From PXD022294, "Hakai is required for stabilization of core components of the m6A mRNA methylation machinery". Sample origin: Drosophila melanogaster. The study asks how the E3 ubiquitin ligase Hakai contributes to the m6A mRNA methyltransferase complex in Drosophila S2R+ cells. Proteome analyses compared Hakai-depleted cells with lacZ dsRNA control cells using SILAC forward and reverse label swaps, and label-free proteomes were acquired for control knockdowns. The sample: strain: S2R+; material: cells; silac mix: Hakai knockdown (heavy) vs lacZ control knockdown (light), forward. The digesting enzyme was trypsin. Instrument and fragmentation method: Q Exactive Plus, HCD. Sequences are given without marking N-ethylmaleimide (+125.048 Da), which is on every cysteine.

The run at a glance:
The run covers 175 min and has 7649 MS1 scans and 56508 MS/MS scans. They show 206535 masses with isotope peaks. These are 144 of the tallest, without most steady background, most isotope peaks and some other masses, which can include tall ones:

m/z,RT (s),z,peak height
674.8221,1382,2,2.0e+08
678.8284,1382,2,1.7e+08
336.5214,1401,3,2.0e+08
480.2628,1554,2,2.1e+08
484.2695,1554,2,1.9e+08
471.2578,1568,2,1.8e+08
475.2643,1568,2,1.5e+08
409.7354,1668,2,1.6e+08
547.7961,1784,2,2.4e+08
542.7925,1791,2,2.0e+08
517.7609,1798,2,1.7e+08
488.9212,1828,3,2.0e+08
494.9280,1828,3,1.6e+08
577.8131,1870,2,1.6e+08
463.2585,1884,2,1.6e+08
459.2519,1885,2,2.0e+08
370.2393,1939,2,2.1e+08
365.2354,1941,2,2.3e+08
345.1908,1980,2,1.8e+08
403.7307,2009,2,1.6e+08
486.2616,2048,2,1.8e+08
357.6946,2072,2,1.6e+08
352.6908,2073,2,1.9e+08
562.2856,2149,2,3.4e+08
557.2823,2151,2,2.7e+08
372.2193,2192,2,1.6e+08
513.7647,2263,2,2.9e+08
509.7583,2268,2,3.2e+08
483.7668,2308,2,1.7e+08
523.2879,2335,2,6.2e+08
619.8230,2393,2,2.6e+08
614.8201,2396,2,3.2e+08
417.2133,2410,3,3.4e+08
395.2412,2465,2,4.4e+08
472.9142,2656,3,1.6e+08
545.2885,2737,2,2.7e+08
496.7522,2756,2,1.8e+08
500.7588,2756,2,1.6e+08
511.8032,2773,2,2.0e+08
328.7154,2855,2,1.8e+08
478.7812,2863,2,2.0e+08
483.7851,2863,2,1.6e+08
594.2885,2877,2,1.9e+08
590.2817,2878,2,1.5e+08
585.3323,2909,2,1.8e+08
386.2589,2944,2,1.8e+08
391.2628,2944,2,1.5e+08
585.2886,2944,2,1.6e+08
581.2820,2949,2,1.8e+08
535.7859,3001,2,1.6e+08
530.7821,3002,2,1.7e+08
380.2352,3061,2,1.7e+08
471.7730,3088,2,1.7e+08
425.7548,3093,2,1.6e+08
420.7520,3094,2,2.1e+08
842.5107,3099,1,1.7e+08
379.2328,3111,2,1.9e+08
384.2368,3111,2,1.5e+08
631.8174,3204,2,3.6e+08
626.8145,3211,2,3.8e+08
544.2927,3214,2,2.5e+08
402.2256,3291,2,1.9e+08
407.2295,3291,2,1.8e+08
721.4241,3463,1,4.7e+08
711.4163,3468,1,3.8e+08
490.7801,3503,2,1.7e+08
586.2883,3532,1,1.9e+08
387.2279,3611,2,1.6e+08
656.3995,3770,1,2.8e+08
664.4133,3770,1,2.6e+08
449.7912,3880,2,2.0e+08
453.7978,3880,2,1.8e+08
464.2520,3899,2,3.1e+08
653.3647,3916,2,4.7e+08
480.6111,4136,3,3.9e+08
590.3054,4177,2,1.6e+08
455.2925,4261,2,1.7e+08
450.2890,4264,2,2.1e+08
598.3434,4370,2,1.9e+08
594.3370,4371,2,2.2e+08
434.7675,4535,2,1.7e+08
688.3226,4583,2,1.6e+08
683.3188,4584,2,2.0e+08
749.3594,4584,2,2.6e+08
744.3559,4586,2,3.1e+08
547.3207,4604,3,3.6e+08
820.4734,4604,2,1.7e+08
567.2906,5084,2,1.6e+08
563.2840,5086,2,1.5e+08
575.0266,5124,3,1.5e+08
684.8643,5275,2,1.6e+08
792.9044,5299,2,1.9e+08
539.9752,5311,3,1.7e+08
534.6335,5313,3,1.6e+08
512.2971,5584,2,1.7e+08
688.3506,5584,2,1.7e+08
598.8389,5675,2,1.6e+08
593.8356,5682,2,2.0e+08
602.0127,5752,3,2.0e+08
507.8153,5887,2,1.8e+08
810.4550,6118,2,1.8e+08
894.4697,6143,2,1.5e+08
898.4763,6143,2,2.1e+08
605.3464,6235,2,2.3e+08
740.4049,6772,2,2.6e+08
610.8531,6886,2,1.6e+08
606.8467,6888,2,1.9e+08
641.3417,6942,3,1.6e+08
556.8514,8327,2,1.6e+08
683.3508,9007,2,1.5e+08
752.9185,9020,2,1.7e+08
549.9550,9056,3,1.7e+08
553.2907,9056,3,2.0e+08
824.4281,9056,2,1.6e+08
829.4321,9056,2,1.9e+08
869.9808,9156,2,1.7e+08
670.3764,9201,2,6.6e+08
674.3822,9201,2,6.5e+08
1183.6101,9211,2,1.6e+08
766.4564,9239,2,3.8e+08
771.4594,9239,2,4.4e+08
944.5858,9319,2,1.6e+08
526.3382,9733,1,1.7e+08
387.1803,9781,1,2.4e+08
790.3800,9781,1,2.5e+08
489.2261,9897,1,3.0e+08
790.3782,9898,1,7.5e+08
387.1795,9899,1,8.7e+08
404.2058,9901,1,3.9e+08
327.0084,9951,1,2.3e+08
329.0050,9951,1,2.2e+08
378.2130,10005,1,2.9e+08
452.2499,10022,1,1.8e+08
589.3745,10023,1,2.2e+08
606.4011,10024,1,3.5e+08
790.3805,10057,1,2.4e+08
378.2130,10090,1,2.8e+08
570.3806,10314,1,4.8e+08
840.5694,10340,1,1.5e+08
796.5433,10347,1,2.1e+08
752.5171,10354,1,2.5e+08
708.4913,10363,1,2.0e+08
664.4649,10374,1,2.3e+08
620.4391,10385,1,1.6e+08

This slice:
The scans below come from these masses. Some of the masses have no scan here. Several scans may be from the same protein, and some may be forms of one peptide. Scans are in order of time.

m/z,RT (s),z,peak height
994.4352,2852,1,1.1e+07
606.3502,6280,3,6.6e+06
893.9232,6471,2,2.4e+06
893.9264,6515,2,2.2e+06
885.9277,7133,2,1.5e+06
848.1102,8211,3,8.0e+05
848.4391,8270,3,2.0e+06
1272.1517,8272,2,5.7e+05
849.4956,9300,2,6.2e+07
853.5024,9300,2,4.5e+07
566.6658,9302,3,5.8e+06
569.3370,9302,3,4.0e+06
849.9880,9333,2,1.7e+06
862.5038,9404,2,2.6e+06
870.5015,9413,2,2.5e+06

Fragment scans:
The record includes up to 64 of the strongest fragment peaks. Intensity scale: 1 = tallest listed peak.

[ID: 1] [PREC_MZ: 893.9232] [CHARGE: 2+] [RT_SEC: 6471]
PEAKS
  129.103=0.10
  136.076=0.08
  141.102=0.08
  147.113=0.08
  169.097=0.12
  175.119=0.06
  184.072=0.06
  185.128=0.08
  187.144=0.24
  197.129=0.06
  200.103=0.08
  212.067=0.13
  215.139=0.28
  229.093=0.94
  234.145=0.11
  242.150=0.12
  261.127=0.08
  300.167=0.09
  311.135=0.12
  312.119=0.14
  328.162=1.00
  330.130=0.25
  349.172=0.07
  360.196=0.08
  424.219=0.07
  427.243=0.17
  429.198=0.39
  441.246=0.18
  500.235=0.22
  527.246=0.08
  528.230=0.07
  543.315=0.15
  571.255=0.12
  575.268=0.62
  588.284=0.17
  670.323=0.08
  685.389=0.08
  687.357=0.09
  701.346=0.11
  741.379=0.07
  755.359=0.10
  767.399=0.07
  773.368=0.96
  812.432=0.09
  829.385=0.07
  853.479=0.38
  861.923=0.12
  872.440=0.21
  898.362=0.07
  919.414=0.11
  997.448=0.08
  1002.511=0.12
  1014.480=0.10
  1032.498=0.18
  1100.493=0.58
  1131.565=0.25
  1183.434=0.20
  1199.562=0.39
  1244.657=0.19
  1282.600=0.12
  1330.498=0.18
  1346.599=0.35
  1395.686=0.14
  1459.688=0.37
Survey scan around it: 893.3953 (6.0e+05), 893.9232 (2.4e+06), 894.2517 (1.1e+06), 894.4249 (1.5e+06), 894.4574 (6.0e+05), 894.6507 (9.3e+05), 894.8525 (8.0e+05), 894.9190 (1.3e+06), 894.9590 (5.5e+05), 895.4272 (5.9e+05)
Interpreted peaks:
- 147.113: y(1)+ +K
- 234.145: y(2)+ +S
- 349.172: y(3)+ +D
- 575.268: y(5)+ +PE
- 773.368: y(7)+ +PT
- 872.440: y(8)+ +V
- 1100.493: y(9)+ +C
- 1199.562: y(10)+ +V
- 1346.599: y(11)+ +M[Oxidation]
- 1459.688: y(12)+ +L
- 229.093: b(2)+ +NN
- 328.162: b(3)+ +V
- 441.246: b(4)+ +L
- 588.284: b(5)+ +M[Oxidation]
- 687.357: b(6)+ +V
- 1014.480: b(8)+ +CV
- 129.103: y(1)-H2O+
- 755.359: y(7)-H2O+
- 1282.600: y(11)-CH4SO+
- 1395.686: y(12)-CH4SO+
- 212.067: b(2)-NH3+
- 311.135: b(3)-NH3+
- 424.219: b(4)-NH3+
- 571.255: b(5)-NH3+
- 670.323: b(6)-NH3+
- 997.448: b(8)-NH3+
- 300.167: a(3)+
- 861.923: precursor-CH4SO++
- 197.129: VP internal
- 261.127: LM[Oxidation] internal
- 360.196: VLM[Oxidation] internal
Possible peptides:
1. NNVLM[Oxidation]VCVPTPEDSK, confident, 99%
From: Nuclear pore complex protein Nup50 (Nup50, Q7K0D8)

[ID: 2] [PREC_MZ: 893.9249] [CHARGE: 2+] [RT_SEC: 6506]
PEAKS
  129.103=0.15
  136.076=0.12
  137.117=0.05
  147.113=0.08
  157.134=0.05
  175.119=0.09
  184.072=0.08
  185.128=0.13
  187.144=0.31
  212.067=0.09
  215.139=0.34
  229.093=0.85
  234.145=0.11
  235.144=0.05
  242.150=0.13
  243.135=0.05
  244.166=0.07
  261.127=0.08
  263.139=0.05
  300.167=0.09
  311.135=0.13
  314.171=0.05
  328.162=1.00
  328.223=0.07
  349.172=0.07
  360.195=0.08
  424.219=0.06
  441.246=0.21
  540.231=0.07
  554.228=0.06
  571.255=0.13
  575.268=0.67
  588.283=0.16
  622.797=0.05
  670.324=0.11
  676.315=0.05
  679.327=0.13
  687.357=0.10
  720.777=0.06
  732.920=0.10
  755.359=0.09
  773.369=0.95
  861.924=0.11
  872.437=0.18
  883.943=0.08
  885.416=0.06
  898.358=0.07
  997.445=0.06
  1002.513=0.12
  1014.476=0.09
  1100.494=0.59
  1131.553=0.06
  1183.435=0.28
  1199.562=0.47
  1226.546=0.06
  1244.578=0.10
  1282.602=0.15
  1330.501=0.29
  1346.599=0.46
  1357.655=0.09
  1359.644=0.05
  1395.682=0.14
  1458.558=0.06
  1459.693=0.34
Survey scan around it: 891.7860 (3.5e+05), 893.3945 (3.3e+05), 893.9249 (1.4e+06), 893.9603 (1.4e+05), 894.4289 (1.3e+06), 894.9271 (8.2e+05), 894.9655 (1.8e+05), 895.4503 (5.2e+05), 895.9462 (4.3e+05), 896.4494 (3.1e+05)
The same precursor as scan 1. Recurring here: that scan's y(3)+, y(5)+, y(7)+, y(8)+, y(9)+, y(10)+, y(11)+ and y(12)+.
Interpreted peaks:
- 147.113: y(1)+ +K
- 234.145: y(2)+ +S
- 349.172: y(3)+ +D
- 575.268: y(5)+ +PE
- 676.315: y(6)+ +T
- 773.369: y(7)+ +P
- 872.437: y(8)+ +V
- 1100.494: y(9)+ +C
- 1199.562: y(10)+ +V
- 1346.599: y(11)+ +M[Oxidation]
- 1459.693: y(12)+ +L
- 229.093: b(2)+ +NN
- 328.162: b(3)+ +V
- 441.246: b(4)+ +L
- 588.283: b(5)+ +M[Oxidation]
- 1014.476: b(8)+ +VCV
- 129.103: y(1)-H2O+
- 755.359: y(7)-H2O+
- 1282.602: y(11)-CH4SO+
- 1395.682: y(12)-CH4SO+
- 212.067: b(2)-NH3+
- 311.135: b(3)-NH3+
- 424.219: b(4)-NH3+
- 571.255: b(5)-NH3+
- 670.324: b(6)-NH3+
- 997.445: b(8)-NH3+
- 300.167: a(3)+
- 861.924: precursor-CH4SO++
- 885.416: precursor-NH3++
- 261.127: LM[Oxidation] internal
- 360.195: VLM[Oxidation] internal
- 540.231: PTPED internal
Possible peptides:
1. NNVLM[Oxidation]VCVPTPEDSK, confident, 99%
From: Nuclear pore complex protein Nup50 (Nup50, Q7K0D8)

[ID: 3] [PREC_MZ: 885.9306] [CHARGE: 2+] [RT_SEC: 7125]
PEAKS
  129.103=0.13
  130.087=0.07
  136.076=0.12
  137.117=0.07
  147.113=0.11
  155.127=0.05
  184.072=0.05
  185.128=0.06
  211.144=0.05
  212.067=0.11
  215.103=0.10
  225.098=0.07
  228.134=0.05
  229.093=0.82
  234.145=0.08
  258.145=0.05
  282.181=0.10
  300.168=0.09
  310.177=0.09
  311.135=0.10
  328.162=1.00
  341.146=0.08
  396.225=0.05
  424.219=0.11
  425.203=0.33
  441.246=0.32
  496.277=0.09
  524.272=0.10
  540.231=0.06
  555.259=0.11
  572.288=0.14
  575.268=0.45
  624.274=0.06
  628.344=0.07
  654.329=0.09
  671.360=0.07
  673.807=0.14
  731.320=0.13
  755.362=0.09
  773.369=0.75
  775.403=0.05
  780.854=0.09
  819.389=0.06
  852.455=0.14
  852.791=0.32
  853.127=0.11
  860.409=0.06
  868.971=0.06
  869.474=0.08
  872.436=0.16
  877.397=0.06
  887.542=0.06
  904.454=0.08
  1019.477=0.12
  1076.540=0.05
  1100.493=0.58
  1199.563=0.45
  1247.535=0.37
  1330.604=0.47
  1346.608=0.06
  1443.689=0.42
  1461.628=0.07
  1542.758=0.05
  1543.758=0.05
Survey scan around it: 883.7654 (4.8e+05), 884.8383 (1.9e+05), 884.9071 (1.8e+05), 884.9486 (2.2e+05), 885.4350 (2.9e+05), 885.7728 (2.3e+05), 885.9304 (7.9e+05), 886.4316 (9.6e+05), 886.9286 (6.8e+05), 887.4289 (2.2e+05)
Against scan 1, the neutral mass is about 15.99 Da lighter. Shared peaks include that scan's b(4)+, y(1)+, y(2)+, y(5)+, y(7)+, y(8)+, y(9)+ and y(10)+. Shifted by that mass: scan 1's b(5)+ to 572.288, b(6)+ to 671.360, y(11)+ to 1330.604, y(12)+ to 1443.689.
Interpreted peaks:
- 147.113: y(1)+ +K
- 234.145: y(2)+ +S
- 575.268: y(5)+ +PED
- 773.369: y(7)+ +PT
- 872.436: y(8)+ +V
- 1100.493: y(9)+ +C
- 1199.563: y(10)+ +V
- 1330.604: y(11)+ +M
- 1443.689: y(12)+ +L
- 1542.758: y(13)+ +V
- 229.093: b(2)+ +NN
- 328.162: b(3)+ +V
- 441.246: b(4)+ +L
- 572.288: b(5)+ +M
- 671.360: b(6)+ +V
- 129.103: y(1)-H2O+
- 130.087: y(1)-NH3+
- 755.362: y(7)-H2O+
- 212.067: b(2)-NH3+
- 311.135: b(3)-NH3+
- 424.219: b(4)-NH3+
- 555.259: b(5)-NH3+
- 654.329: b(6)-NH3+
- 300.168: a(3)+
- 425.203: PTPE internal
- 540.231: PTPED internal
- 1543.758: y(13)+ isotope
Possible peptides:
1. NNVLMVCVPTPEDSK, confident, 99%
From: Nuclear pore complex protein Nup50 (Nup50, Q7K0D8)

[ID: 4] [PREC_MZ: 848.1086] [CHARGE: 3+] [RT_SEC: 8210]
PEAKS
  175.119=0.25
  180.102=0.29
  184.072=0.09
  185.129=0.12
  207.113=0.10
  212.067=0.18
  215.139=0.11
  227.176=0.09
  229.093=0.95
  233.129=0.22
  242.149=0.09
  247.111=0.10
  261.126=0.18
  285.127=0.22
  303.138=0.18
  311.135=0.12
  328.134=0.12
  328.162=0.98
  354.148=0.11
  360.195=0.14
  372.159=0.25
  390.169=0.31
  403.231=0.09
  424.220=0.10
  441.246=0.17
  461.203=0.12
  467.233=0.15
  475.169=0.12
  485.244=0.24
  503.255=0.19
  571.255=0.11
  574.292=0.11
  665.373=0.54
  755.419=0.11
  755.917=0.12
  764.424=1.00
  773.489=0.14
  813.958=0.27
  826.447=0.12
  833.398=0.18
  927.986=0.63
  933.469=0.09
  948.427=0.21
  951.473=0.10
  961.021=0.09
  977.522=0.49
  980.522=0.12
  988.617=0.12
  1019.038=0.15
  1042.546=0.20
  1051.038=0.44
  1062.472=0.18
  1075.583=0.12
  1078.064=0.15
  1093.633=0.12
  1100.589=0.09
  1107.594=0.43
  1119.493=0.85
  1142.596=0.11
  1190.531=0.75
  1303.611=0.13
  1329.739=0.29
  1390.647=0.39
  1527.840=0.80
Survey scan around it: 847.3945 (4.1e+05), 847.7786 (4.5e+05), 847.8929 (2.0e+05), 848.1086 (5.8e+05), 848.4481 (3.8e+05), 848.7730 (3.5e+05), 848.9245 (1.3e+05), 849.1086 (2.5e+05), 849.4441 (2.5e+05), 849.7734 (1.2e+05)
Interpreted peaks:
- 175.119: y(1)+ +R
- 773.489: y(7)+
- 988.617: y(9)+ +SK
- 1329.739: y(12)+ +PED
- 665.373: y(12)++
- 1527.840: y(14)+ +PT
- 764.424: y(14)++
- 813.958: y(15)++ +V
- 927.986: y(16)++ +C
- 977.522: y(17)++ +V
- 1051.038: y(18)++ +M[Oxidation]
- 229.093: b(2)+ +NN
- 328.162: b(3)+ +V
- 441.246: b(4)+ +L
- 755.419: y(14)-H2O++
- 755.917: y(14)-NH3++
- 1019.038: y(18)-CH4SO++
- 212.067: b(2)-NH3+
- 311.135: b(3)-NH3+
- 424.220: b(4)-NH3+
- 571.255: b(5)-NH3+
- 826.447: precursor-CH4SO+++
- 227.176: LL internal
- 247.111: M[Oxidation]V internal
- 261.126: LM[Oxidation] internal
- 328.134: VC internal
- 360.195: VLM[Oxidation] internal
- 475.169: M[Oxidation]VC internal
Possible peptides:
1. NNVLM[Oxidation]VCVPTPEDSKATSLLLR selected as M+1, confident, 99%
From: Nuclear pore complex protein Nup50 (Nup50, Q7K0D8)

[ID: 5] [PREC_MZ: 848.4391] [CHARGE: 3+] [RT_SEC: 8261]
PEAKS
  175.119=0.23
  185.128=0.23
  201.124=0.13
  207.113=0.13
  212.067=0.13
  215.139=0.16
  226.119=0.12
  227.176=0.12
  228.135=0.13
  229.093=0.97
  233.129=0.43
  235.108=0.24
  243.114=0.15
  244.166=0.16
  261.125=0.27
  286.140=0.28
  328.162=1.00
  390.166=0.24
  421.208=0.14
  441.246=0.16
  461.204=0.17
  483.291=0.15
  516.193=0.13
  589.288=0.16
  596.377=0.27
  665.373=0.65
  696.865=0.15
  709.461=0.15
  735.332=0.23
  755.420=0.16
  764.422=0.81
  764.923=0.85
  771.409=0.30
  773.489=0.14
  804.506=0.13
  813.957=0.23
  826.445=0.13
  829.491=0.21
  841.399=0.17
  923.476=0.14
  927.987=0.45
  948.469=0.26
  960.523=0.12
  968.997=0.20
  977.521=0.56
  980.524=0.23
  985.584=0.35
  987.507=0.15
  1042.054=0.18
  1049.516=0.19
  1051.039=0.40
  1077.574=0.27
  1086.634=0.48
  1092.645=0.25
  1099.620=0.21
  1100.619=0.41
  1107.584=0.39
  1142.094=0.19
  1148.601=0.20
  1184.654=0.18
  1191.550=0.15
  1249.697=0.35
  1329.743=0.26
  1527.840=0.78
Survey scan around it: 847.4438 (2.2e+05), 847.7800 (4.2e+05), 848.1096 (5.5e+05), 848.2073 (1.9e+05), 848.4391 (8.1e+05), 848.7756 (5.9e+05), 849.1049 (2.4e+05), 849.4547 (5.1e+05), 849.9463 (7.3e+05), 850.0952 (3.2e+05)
Interpreted peaks:
- 175.119: y(1)+ +R
- 773.489: y(7)+
- 1329.743: y(12)+
- 665.373: y(12)++
- 1527.840: y(14)+ +PT
- 764.422: y(14)++
- 813.957: y(15)++ +V
- 927.987: y(16)++ +C
- 977.521: y(17)++ +V
- 1051.039: y(18)++ +M[Oxidation]
- 1107.584: y(19)++ +L
- 229.093: b(2)+ +NN
- 328.162: b(3)+ +V
- 441.246: b(4)+ +L
- 755.420: y(14)-H2O++
- 1148.601: y(20)-NH3++
- 212.067: b(2)-NH3+
- 826.445: precursor-CH4SO+++
- 201.124: SL internal
- 227.176: LL internal
- 261.125: LM[Oxidation] internal
- 764.923: y(14)++ isotope
Possible peptides:
1. NNVLM[Oxidation]VCVPTPEDSKATSLLLR selected as M+2, fairly confident, 90%
From: Nuclear pore complex protein Nup50 (Nup50, Q7K0D8)

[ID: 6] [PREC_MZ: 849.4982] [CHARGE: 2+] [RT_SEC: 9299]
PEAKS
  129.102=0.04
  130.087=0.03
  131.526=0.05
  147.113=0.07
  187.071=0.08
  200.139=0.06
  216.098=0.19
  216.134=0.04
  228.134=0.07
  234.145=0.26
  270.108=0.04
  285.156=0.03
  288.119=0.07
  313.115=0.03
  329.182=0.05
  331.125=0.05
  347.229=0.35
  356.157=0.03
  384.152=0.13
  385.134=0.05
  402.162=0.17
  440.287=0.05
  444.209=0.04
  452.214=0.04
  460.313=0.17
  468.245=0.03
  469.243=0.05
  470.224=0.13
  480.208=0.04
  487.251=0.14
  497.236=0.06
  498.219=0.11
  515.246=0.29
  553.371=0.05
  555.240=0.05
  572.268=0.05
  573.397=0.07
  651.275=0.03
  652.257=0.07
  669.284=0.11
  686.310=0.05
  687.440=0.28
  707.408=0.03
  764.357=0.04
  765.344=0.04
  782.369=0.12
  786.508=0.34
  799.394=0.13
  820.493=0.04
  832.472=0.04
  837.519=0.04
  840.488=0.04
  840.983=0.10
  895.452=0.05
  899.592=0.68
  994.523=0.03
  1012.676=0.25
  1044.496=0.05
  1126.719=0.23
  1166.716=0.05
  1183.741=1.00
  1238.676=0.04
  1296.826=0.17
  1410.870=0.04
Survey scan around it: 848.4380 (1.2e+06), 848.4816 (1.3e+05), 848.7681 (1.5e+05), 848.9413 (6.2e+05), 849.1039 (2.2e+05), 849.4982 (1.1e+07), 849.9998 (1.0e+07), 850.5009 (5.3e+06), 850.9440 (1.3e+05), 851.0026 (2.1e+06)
Interpreted peaks:
- 147.113: y(1)+ +K
- 234.145: y(2)+ +S
- 347.229: y(3)+ +L
- 460.313: y(4)+ +I
- 573.397: y(5)+ +L
- 687.440: y(6)+ +N
- 786.508: y(7)+ +V
- 899.592: y(8)+ +L
- 1012.676: y(9)+ +I
- 1126.719: y(10)+ +N
- 1183.741: y(11)+ +G
- 1296.826: y(12)+ +L
- 1410.870: y(13)+ +N
- 187.071: b(2)+ +AD
- 288.119: b(3)+ +T
- 402.162: b(4)+ +N
- 515.246: b(5)+ +L
- 572.268: b(6)+ +G
- 686.310: b(7)+ +N
- 799.394: b(8)+ +I
- 1238.676: b(12)+
- 129.102: y(1)-H2O+
- 130.087: y(1)-NH3+
- 216.134: y(2)-H2O+
- 1166.716: y(11)-NH3+
- 270.108: b(3)-H2O+
- 384.152: b(4)-H2O+
- 385.134: b(4)-NH3+
- 497.236: b(5)-H2O+
- 498.219: b(5)-NH3+
- 555.240: b(6)-NH3+
- 669.284: b(7)-NH3+
- 782.369: b(8)-NH3+
- 895.452: b(9)-NH3+
- 994.523: b(10)-NH3+
- 487.251: a(5)+
- 840.488: precursor-H2O++
- 840.983: precursor-NH3++
- 200.139: NL-CO internal
- 216.098: TN internal
- 228.134: NL internal
- 285.156: NLG internal
- 313.115: DTN-H2O internal
- 329.182: TNL internal
- 331.125: DTN internal
- 440.287: NILV internal
- 444.209: DTNL internal
Possible peptides:
1. ADTNLGNILVNLILSK, confident, 99%
From: Nuclear pore complex protein Nup50 (Nup50, Q7K0D8)

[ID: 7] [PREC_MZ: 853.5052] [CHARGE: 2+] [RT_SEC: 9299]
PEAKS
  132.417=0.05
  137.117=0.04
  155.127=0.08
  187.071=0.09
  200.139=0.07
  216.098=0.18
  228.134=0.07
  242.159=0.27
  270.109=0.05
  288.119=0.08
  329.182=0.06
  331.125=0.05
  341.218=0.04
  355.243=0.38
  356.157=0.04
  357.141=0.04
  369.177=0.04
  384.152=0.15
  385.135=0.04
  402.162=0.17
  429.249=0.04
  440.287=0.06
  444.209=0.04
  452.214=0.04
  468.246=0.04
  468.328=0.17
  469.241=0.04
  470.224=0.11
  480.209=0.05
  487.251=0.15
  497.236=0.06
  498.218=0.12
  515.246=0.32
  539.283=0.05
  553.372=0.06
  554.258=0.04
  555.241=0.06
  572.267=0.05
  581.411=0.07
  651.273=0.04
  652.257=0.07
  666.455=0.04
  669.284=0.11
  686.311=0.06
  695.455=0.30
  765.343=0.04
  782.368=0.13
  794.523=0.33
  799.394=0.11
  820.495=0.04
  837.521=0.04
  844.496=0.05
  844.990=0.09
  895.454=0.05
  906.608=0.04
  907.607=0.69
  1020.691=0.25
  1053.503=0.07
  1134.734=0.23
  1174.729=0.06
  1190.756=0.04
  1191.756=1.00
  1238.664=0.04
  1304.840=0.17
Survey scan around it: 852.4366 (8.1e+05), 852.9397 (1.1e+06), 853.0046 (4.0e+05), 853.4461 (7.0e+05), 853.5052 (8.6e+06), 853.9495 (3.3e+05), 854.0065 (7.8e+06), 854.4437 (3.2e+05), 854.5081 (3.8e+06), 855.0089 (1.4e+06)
Against scan 6, the neutral mass is about 8.01 Da heavier. The peaks in common include that scan's b(2)+, b(3)+, b(4)+, b(5)+, b(6)+, b(7)+, b(8)+ and b(12)+. Shifted by that mass: that scan's y(1)+ to 155.127, y(2)+ to 242.159, y(3)+ to 355.243, y(4)+ to 468.328, y(5)+ to 581.411.
Interpreted peaks:
- 155.127: y(1)+ +K[Label:13C(6)15N(2)]
- 242.159: y(2)+ +S
- 355.243: y(3)+ +L
- 468.328: y(4)+ +I
- 581.411: y(5)+ +L
- 695.455: y(6)+ +N
- 794.523: y(7)+ +V
- 907.607: y(8)+ +L
- 1020.691: y(9)+ +I
- 1134.734: y(10)+ +N
- 1191.756: y(11)+ +G
- 1304.840: y(12)+ +L
- 187.071: b(2)+ +AD
- 288.119: b(3)+ +T
- 402.162: b(4)+ +N
- 515.246: b(5)+ +L
- 572.267: b(6)+ +G
- 686.311: b(7)+ +N
- 799.394: b(8)+ +I
- 1238.664: b(12)+
- 137.117: y(1)-H2O+
- 1174.729: y(11)-NH3+
- 270.109: b(3)-H2O+
- 384.152: b(4)-H2O+
- 385.135: b(4)-NH3+
- 497.236: b(5)-H2O+
- 498.218: b(5)-NH3+
- 554.258: b(6)-H2O+
- 555.241: b(6)-NH3+
- 669.284: b(7)-NH3+
- 782.368: b(8)-NH3+
- 895.454: b(9)-NH3+
- 487.251: a(5)+
- 844.496: precursor-H2O++
- 844.990: precursor-NH3++
- 200.139: NL-CO internal
- 216.098: TN internal
- 228.134: NL internal
- 329.182: TNL internal
- 331.125: DTN internal
- 341.218: NIL internal
- 440.287: NILV internal
- 444.209: DTNL internal
Possible peptides:
1. ADTNLGNILVNLILSK[Label:13C(6)15N(2)], confident, 99%
From: Nuclear pore complex protein Nup50 (Nup50, Q7K0D8)

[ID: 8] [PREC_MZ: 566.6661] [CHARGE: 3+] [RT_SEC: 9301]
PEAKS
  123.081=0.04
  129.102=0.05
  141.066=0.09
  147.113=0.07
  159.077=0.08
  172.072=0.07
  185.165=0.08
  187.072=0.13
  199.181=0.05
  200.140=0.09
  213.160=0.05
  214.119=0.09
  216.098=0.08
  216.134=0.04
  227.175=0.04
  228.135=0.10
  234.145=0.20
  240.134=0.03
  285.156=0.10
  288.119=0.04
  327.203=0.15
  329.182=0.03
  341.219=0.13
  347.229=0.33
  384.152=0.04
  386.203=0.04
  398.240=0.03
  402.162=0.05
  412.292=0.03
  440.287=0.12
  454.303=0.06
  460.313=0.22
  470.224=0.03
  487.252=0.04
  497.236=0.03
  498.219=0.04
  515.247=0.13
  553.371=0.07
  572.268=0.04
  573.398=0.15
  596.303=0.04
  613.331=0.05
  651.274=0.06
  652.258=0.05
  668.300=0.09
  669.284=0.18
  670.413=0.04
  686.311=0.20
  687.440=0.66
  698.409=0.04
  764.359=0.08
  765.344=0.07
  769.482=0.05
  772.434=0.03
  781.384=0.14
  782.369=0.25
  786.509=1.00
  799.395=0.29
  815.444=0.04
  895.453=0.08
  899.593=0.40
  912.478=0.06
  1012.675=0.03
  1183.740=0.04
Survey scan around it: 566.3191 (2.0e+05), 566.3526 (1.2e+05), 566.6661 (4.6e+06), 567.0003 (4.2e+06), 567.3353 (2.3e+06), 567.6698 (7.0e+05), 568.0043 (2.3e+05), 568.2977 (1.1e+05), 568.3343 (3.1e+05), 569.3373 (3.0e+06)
The same neutral mass as scan 6, in a different charge state and at about the same time. Recurring here: scan 6's y(3)+, y(4)+, y(5)+, y(6)+, y(7)+, y(8)+, y(9)+ and y(11)+.
Interpreted peaks:
- 147.113: y(1)+ +K
- 234.145: y(2)+ +S
- 347.229: y(3)+ +L
- 460.313: y(4)+ +I
- 573.398: y(5)+ +L
- 687.440: y(6)+ +N
- 786.509: y(7)+ +V
- 899.593: y(8)+ +L
- 1012.675: y(9)+ +I
- 1183.740: y(11)+ +GN
- 187.072: b(2)+ +AD
- 288.119: b(3)+ +T
- 402.162: b(4)+ +N
- 515.247: b(5)+ +L
- 572.268: b(6)+ +G
- 686.311: b(7)+ +N
- 799.395: b(8)+ +I
- 912.478: b(9)+ +L
- 129.102: y(1)-H2O+
- 216.134: y(2)-H2O+
- 670.413: y(6)-NH3+
- 769.482: y(7)-NH3+
- 384.152: b(4)-H2O+
- 497.236: b(5)-H2O+
- 498.219: b(5)-NH3+
- 668.300: b(7)-H2O+
- 669.284: b(7)-NH3+
- 781.384: b(8)-H2O+
- 782.369: b(8)-NH3+
- 895.453: b(9)-NH3+
- 159.077: a(2)+
- 487.252: a(5)+
- 172.072: GN internal
- 185.165: LV-CO internal
- 199.181: IL-CO internal
- 200.140: NL-CO internal
- 213.160: LV internal
- 214.119: VN internal
- 216.098: TN internal
- 227.175: IL internal
- 228.135: NL internal
- 285.156: NLG internal
- 327.203: LVN internal
- 329.182: TNL internal
- 341.219: NIL internal
- 386.203: TNLG internal
- 398.240: LGNI internal
- 440.287: NILV internal
- 454.303: NLIL internal
Possible peptides:
1. ADTNLGNILVNLILSK, confident, 99%
From: Nuclear pore complex protein Nup50 (Nup50, Q7K0D8)

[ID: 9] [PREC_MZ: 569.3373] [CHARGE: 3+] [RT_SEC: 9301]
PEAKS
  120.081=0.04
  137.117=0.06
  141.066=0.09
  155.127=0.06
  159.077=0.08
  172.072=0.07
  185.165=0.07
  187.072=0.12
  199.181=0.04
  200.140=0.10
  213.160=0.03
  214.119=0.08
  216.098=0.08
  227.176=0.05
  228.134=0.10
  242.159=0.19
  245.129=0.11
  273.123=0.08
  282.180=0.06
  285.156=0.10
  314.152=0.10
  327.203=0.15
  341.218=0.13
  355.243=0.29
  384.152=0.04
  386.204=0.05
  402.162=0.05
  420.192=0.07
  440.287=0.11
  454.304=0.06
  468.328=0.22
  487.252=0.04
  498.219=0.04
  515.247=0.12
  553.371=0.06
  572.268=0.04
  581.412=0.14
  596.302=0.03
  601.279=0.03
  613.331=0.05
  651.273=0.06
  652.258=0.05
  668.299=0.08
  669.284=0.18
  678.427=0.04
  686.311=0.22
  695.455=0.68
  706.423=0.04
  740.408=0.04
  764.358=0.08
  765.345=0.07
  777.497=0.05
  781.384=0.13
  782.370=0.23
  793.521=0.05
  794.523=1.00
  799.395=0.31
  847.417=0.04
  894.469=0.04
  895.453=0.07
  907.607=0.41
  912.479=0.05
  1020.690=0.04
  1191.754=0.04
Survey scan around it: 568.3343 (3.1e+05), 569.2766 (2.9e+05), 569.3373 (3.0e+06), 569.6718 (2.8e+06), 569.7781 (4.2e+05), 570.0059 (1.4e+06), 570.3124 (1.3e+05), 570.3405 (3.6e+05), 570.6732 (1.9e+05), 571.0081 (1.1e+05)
The same neutral mass as scan 7, in a different charge state and at about the same time. Recurring here: scan 7's y(3)+, y(4)+, y(5)+, y(6)+, y(7)+, y(8)+, y(9)+ and y(11)+.
Interpreted peaks:
- 155.127: y(1)+ +K[Label:13C(6)15N(2)]
- 242.159: y(2)+ +S
- 355.243: y(3)+ +L
- 468.328: y(4)+ +I
- 581.412: y(5)+ +L
- 695.455: y(6)+ +N
- 794.523: y(7)+ +V
- 907.607: y(8)+ +L
- 454.304: y(8)++
- 1020.690: y(9)+ +I
- 1191.754: y(11)+ +GN
- 187.072: b(2)+ +AD
- 402.162: b(4)+ +TN
- 515.247: b(5)+ +L
- 572.268: b(6)+ +G
- 686.311: b(7)+ +N
- 799.395: b(8)+ +I
- 912.479: b(9)+ +L
- 137.117: y(1)-H2O+
- 678.427: y(6)-NH3+
- 777.497: y(7)-NH3+
- 384.152: b(4)-H2O+
- 498.219: b(5)-NH3+
- 668.299: b(7)-H2O+
- 669.284: b(7)-NH3+
- 781.384: b(8)-H2O+
- 782.370: b(8)-NH3+
- 894.469: b(9)-H2O+
- 895.453: b(9)-NH3+
- 159.077: a(2)+
- 487.252: a(5)+
- 172.072: GN internal
- 185.165: LV-CO internal
- 199.181: IL-CO internal
- 200.140: NL-CO internal
- 213.160: LV internal
- 214.119: VN internal
- 216.098: TN internal
- 227.176: IL internal
- 228.134: NL internal
- 285.156: NLG internal
- 327.203: LVN internal
- 341.218: NIL internal
- 386.204: TNLG internal
- 440.287: NILV internal
Possible peptides:
1. ADTNLGNILVNLILSK[Label:13C(6)15N(2)], confident, 99%
From: Nuclear pore complex protein Nup50 (Nup50, Q7K0D8)

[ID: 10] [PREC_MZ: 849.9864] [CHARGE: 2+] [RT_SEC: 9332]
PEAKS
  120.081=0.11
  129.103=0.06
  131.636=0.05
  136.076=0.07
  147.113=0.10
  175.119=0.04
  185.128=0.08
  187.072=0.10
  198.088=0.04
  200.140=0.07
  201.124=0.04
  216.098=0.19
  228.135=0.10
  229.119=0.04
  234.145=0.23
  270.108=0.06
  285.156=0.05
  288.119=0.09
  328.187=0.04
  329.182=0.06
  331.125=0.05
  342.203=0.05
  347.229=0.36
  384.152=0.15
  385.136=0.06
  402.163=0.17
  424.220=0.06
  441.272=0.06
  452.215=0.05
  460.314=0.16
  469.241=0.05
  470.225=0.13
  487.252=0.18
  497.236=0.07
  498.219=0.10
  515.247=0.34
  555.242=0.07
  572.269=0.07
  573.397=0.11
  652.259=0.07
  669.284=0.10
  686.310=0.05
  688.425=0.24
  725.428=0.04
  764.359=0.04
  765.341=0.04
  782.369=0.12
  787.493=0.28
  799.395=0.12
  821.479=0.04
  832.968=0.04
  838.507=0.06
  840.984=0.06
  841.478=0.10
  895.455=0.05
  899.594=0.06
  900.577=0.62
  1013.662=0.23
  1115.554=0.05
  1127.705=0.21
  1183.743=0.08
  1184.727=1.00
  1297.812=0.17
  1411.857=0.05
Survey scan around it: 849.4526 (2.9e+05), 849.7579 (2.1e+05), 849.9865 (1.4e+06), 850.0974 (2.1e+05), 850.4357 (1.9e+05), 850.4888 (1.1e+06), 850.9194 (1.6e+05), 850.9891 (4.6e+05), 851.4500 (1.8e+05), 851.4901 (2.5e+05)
Compared with scan 6, this peptide measures about 0.98 Da heavier. Recurring here: that scan's b(6)+, b(7)+, b(8)+, y(1)+, y(2)+, y(3)+, y(4)+ and y(5)+. Moved by the same mass: that scan's y(6)+ to 688.425, y(7)+ to 787.493, y(8)+ to 900.577, y(9)+ to 1013.662, y(10)+ to 1127.705.
Interpreted peaks:
- 147.113: y(1)+ +K
- 234.145: y(2)+ +S
- 347.229: y(3)+ +L
- 460.314: y(4)+ +I
- 573.397: y(5)+ +L
- 688.425: y(6)+ +N[Deamidated]
- 787.493: y(7)+ +V
- 900.577: y(8)+ +L
- 1013.662: y(9)+ +I
- 1127.705: y(10)+ +N
- 1184.727: y(11)+ +G
- 1297.812: y(12)+ +L
- 1411.857: y(13)+ +N
- 187.072: b(2)+ +AD
- 288.119: b(3)+ +T
- 402.163: b(4)+ +N
- 515.247: b(5)+ +L
- 572.269: b(6)+ +G
- 686.310: b(7)+ +N
- 799.395: b(8)+ +I
- 129.103: y(1)-H2O+
- 270.108: b(3)-H2O+
- 384.152: b(4)-H2O+
- 385.136: b(4)-NH3+
- 497.236: b(5)-H2O+
- 498.219: b(5)-NH3+
- 555.242: b(6)-NH3+
- 669.284: b(7)-NH3+
- 782.369: b(8)-NH3+
- 895.455: b(9)-NH3+
- 487.252: a(5)+
- 840.984: precursor-H2O++
- 841.478: precursor-NH3++
- 198.088: TN-H2O internal
- 200.140: NL-CO internal
- 201.124: LS internal
- 216.098: TN internal
- 228.135: NL internal
- 229.119: N[Deamidated]L internal
- 285.156: NLG internal
- 328.187: LVN[Deamidated] internal
- 329.182: TNL internal
- 331.125: DTN internal
- 342.203: N[Deamidated]LI internal
- 441.272: ILVN[Deamidated] internal
Possible peptides:
1. ADTNLGNILVN[Deamidated]LILSK, confident, 99%
From: Nuclear pore complex protein Nup50 (Nup50, Q7K0D8)

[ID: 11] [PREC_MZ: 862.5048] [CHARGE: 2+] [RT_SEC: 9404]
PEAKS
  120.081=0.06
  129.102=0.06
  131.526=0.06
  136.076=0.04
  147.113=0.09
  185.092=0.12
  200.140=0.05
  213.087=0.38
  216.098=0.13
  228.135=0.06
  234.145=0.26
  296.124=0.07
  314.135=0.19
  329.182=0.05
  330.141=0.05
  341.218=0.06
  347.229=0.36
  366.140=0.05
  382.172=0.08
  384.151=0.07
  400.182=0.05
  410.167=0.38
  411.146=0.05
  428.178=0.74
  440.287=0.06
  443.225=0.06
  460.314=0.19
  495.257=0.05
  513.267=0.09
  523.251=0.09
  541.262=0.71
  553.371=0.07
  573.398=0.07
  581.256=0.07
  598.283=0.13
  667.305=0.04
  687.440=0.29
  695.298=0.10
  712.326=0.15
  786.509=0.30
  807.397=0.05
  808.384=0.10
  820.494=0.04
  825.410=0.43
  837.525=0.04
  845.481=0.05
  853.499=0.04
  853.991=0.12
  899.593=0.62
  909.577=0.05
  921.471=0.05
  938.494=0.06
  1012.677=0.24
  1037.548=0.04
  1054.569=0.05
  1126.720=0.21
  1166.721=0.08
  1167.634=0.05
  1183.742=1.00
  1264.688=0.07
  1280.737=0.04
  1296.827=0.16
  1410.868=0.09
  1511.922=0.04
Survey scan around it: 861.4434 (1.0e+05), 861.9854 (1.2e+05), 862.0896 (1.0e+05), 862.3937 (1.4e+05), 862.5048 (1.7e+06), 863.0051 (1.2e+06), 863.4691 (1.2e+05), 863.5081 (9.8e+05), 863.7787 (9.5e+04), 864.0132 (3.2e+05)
Against scan 6, this peptide measures about 26.01 Da heavier. Shared peaks include that scan's y(6)+, y(7)+, y(8)+, y(9)+, y(10)+, y(11)+, y(12)+ and y(13)+. Shifted by that mass: that scan's b(2)+ to 213.087, b(3)+ to 314.135, b(4)+ to 428.178, b(5)+ to 541.262, b(6)+ to 598.283.
Interpreted peaks:
- 147.113: y(1)+ +K
- 234.145: y(2)+ +S
- 347.229: y(3)+ +L
- 460.314: y(4)+ +I
- 573.398: y(5)+ +L
- 687.440: y(6)+ +N
- 786.509: y(7)+ +V
- 899.593: y(8)+ +L
- 1012.677: y(9)+ +I
- 1126.720: y(10)+ +N
- 1183.742: y(11)+ +G
- 1296.827: y(12)+ +L
- 1410.868: y(13)+ +N
- 1511.922: y(14)+ +T
- 213.087: b(2)+ +[Delta:H(2)C(2)]-AD
- 314.135: b(3)+ +T
- 428.178: b(4)+ +N
- 541.262: b(5)+ +L
- 598.283: b(6)+ +G
- 712.326: b(7)+ +N
- 825.410: b(8)+ +I
- 938.494: b(9)+ +L
- 1264.688: b(12)+ +VNL
- 129.102: y(1)-H2O+
- 1166.721: y(11)-NH3+
- 296.124: b(3)-H2O+
- 410.167: b(4)-H2O+
- 523.251: b(5)-H2O+
- 581.256: b(6)-NH3+
- 695.298: b(7)-NH3+
- 807.397: b(8)-H2O+
- 808.384: b(8)-NH3+
- 921.471: b(9)-NH3+
- 185.092: a(2)+
- 400.182: a(4)+
- 513.267: a(5)+
- 853.499: precursor-H2O++
- 853.991: precursor-NH3++
- 200.140: NL-CO internal
- 216.098: TN internal
- 228.135: NL internal
- 329.182: TNL internal
- 341.218: NIL internal
- 440.287: NILV internal
Possible peptides:
1. [Delta:H(2)C(2)]-ADTNLGNILVNLILSK, tentative, 60%
From: Nuclear pore complex protein Nup50 (Nup50, Q7K0D8), if the peptide is right

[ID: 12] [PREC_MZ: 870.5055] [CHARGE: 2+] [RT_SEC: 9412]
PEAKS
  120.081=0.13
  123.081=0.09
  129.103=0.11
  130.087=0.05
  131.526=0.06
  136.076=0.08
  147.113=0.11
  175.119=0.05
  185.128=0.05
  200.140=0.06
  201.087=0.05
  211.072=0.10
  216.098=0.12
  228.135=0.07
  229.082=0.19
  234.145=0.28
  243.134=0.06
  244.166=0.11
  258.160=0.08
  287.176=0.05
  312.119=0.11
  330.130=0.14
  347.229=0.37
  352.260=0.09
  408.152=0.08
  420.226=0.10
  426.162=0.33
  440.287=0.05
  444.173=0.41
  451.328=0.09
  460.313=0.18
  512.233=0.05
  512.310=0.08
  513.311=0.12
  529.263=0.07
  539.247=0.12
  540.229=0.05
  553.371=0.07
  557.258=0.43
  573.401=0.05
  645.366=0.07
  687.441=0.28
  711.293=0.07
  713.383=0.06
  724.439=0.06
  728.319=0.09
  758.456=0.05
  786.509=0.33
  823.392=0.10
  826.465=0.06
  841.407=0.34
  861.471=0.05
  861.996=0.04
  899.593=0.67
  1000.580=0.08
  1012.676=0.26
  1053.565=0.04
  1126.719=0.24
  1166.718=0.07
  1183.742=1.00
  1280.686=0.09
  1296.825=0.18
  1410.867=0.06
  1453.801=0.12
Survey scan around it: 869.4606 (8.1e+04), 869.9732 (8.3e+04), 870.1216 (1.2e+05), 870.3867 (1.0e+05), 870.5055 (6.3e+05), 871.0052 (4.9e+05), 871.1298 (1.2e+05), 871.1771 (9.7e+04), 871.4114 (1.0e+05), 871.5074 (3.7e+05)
Relative to scan 6, this peptide measures about 42.01 Da heavier. Shared peaks include scan 6's y(6)+, y(7)+, y(8)+, y(9)+, y(10)+, y(11)+, y(12)+ and y(13)+. Shifted by that mass: that scan's b(2)+ to 229.082, b(3)+ to 330.130, b(4)+ to 444.173, b(5)+ to 557.258, b(7)+ to 728.319.
Interpreted peaks:
- 147.113: y(1)+ +K
- 234.145: y(2)+ +S
- 347.229: y(3)+ +L
- 460.313: y(4)+ +I
- 573.401: y(5)+ +L
- 687.441: y(6)+ +N
- 786.509: y(7)+ +V
- 899.593: y(8)+ +L
- 1012.676: y(9)+ +I
- 1126.719: y(10)+ +N
- 1183.742: y(11)+ +G
- 1296.825: y(12)+ +L
- 1410.867: y(13)+ +N
- 229.082: b(2)+ +[Acetyl]-AD
- 330.130: b(3)+ +T
- 444.173: b(4)+ +N
- 557.258: b(5)+ +L
- 728.319: b(7)+ +GN
- 841.407: b(8)+ +I
- 1053.565: b(10)+ +LV
- 1280.686: b(12)+ +NL
- 129.103: y(1)-H2O+
- 130.087: y(1)-NH3+
- 1166.718: y(11)-NH3+
- 211.072: b(2)-H2O+
- 312.119: b(3)-H2O+
- 426.162: b(4)-H2O+
- 539.247: b(5)-H2O+
- 540.229: b(5)-NH3+
- 711.293: b(7)-NH3+
- 823.392: b(8)-H2O+
- 201.087: a(2)+
- 529.263: a(5)+
- 200.140: NL-CO internal
- 216.098: TN internal
- 228.135: NL internal
- 440.287: NILV internal
Possible peptides:
1. [Acetyl]-ADTNLGNILVNLILSK, leaning, 70%
From: Nuclear pore complex protein Nup50 (Nup50, Q7K0D8), if the peptide is right

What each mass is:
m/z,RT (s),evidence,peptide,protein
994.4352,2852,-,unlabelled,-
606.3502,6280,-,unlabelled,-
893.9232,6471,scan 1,NNVLM[Oxidation]VCVPTPEDSK,Nup50
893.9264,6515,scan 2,NNVLM[Oxidation]VCVPTPEDSK,Nup50
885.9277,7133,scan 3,NNVLMVCVPTPEDSK,Nup50
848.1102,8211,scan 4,NNVLM[Oxidation]VCVPTPEDSKATSLLLR selected as M+1,Nup50
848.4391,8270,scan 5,NNVLM[Oxidation]VCVPTPEDSKATSLLLR selected as M+2,Nup50
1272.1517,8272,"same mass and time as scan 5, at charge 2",NNVLM[Oxidation]VCVPTPEDSKATSLLLR selected as M+2,Nup50
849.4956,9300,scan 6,ADTNLGNILVNLILSK,Nup50
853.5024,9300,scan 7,ADTNLGNILVNLILSK[Label:13C(6)15N(2)],Nup50
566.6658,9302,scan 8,ADTNLGNILVNLILSK,Nup50
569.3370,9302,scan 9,ADTNLGNILVNLILSK[Label:13C(6)15N(2)],Nup50
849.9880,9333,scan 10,ADTNLGNILVN[Deamidated]LILSK,Nup50
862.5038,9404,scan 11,[Delta:H(2)C(2)]-ADTNLGNILVNLILSK (uncertain),"Nup50, if the peptide is right"
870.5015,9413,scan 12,[Acetyl]-ADTNLGNILVNLILSK (uncertain),"Nup50, if the peptide is right"

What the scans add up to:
- Scans 1, 2, 3, 4, 5, 6, 7, 8, 9 and 10: 3 peptides of Nuclear pore complex protein Nup50 (Nup50, Q7K0D8). These scans cover residues 499-514 and 524-545 of its 564 residues. Scans 11 and 12 may belong here too.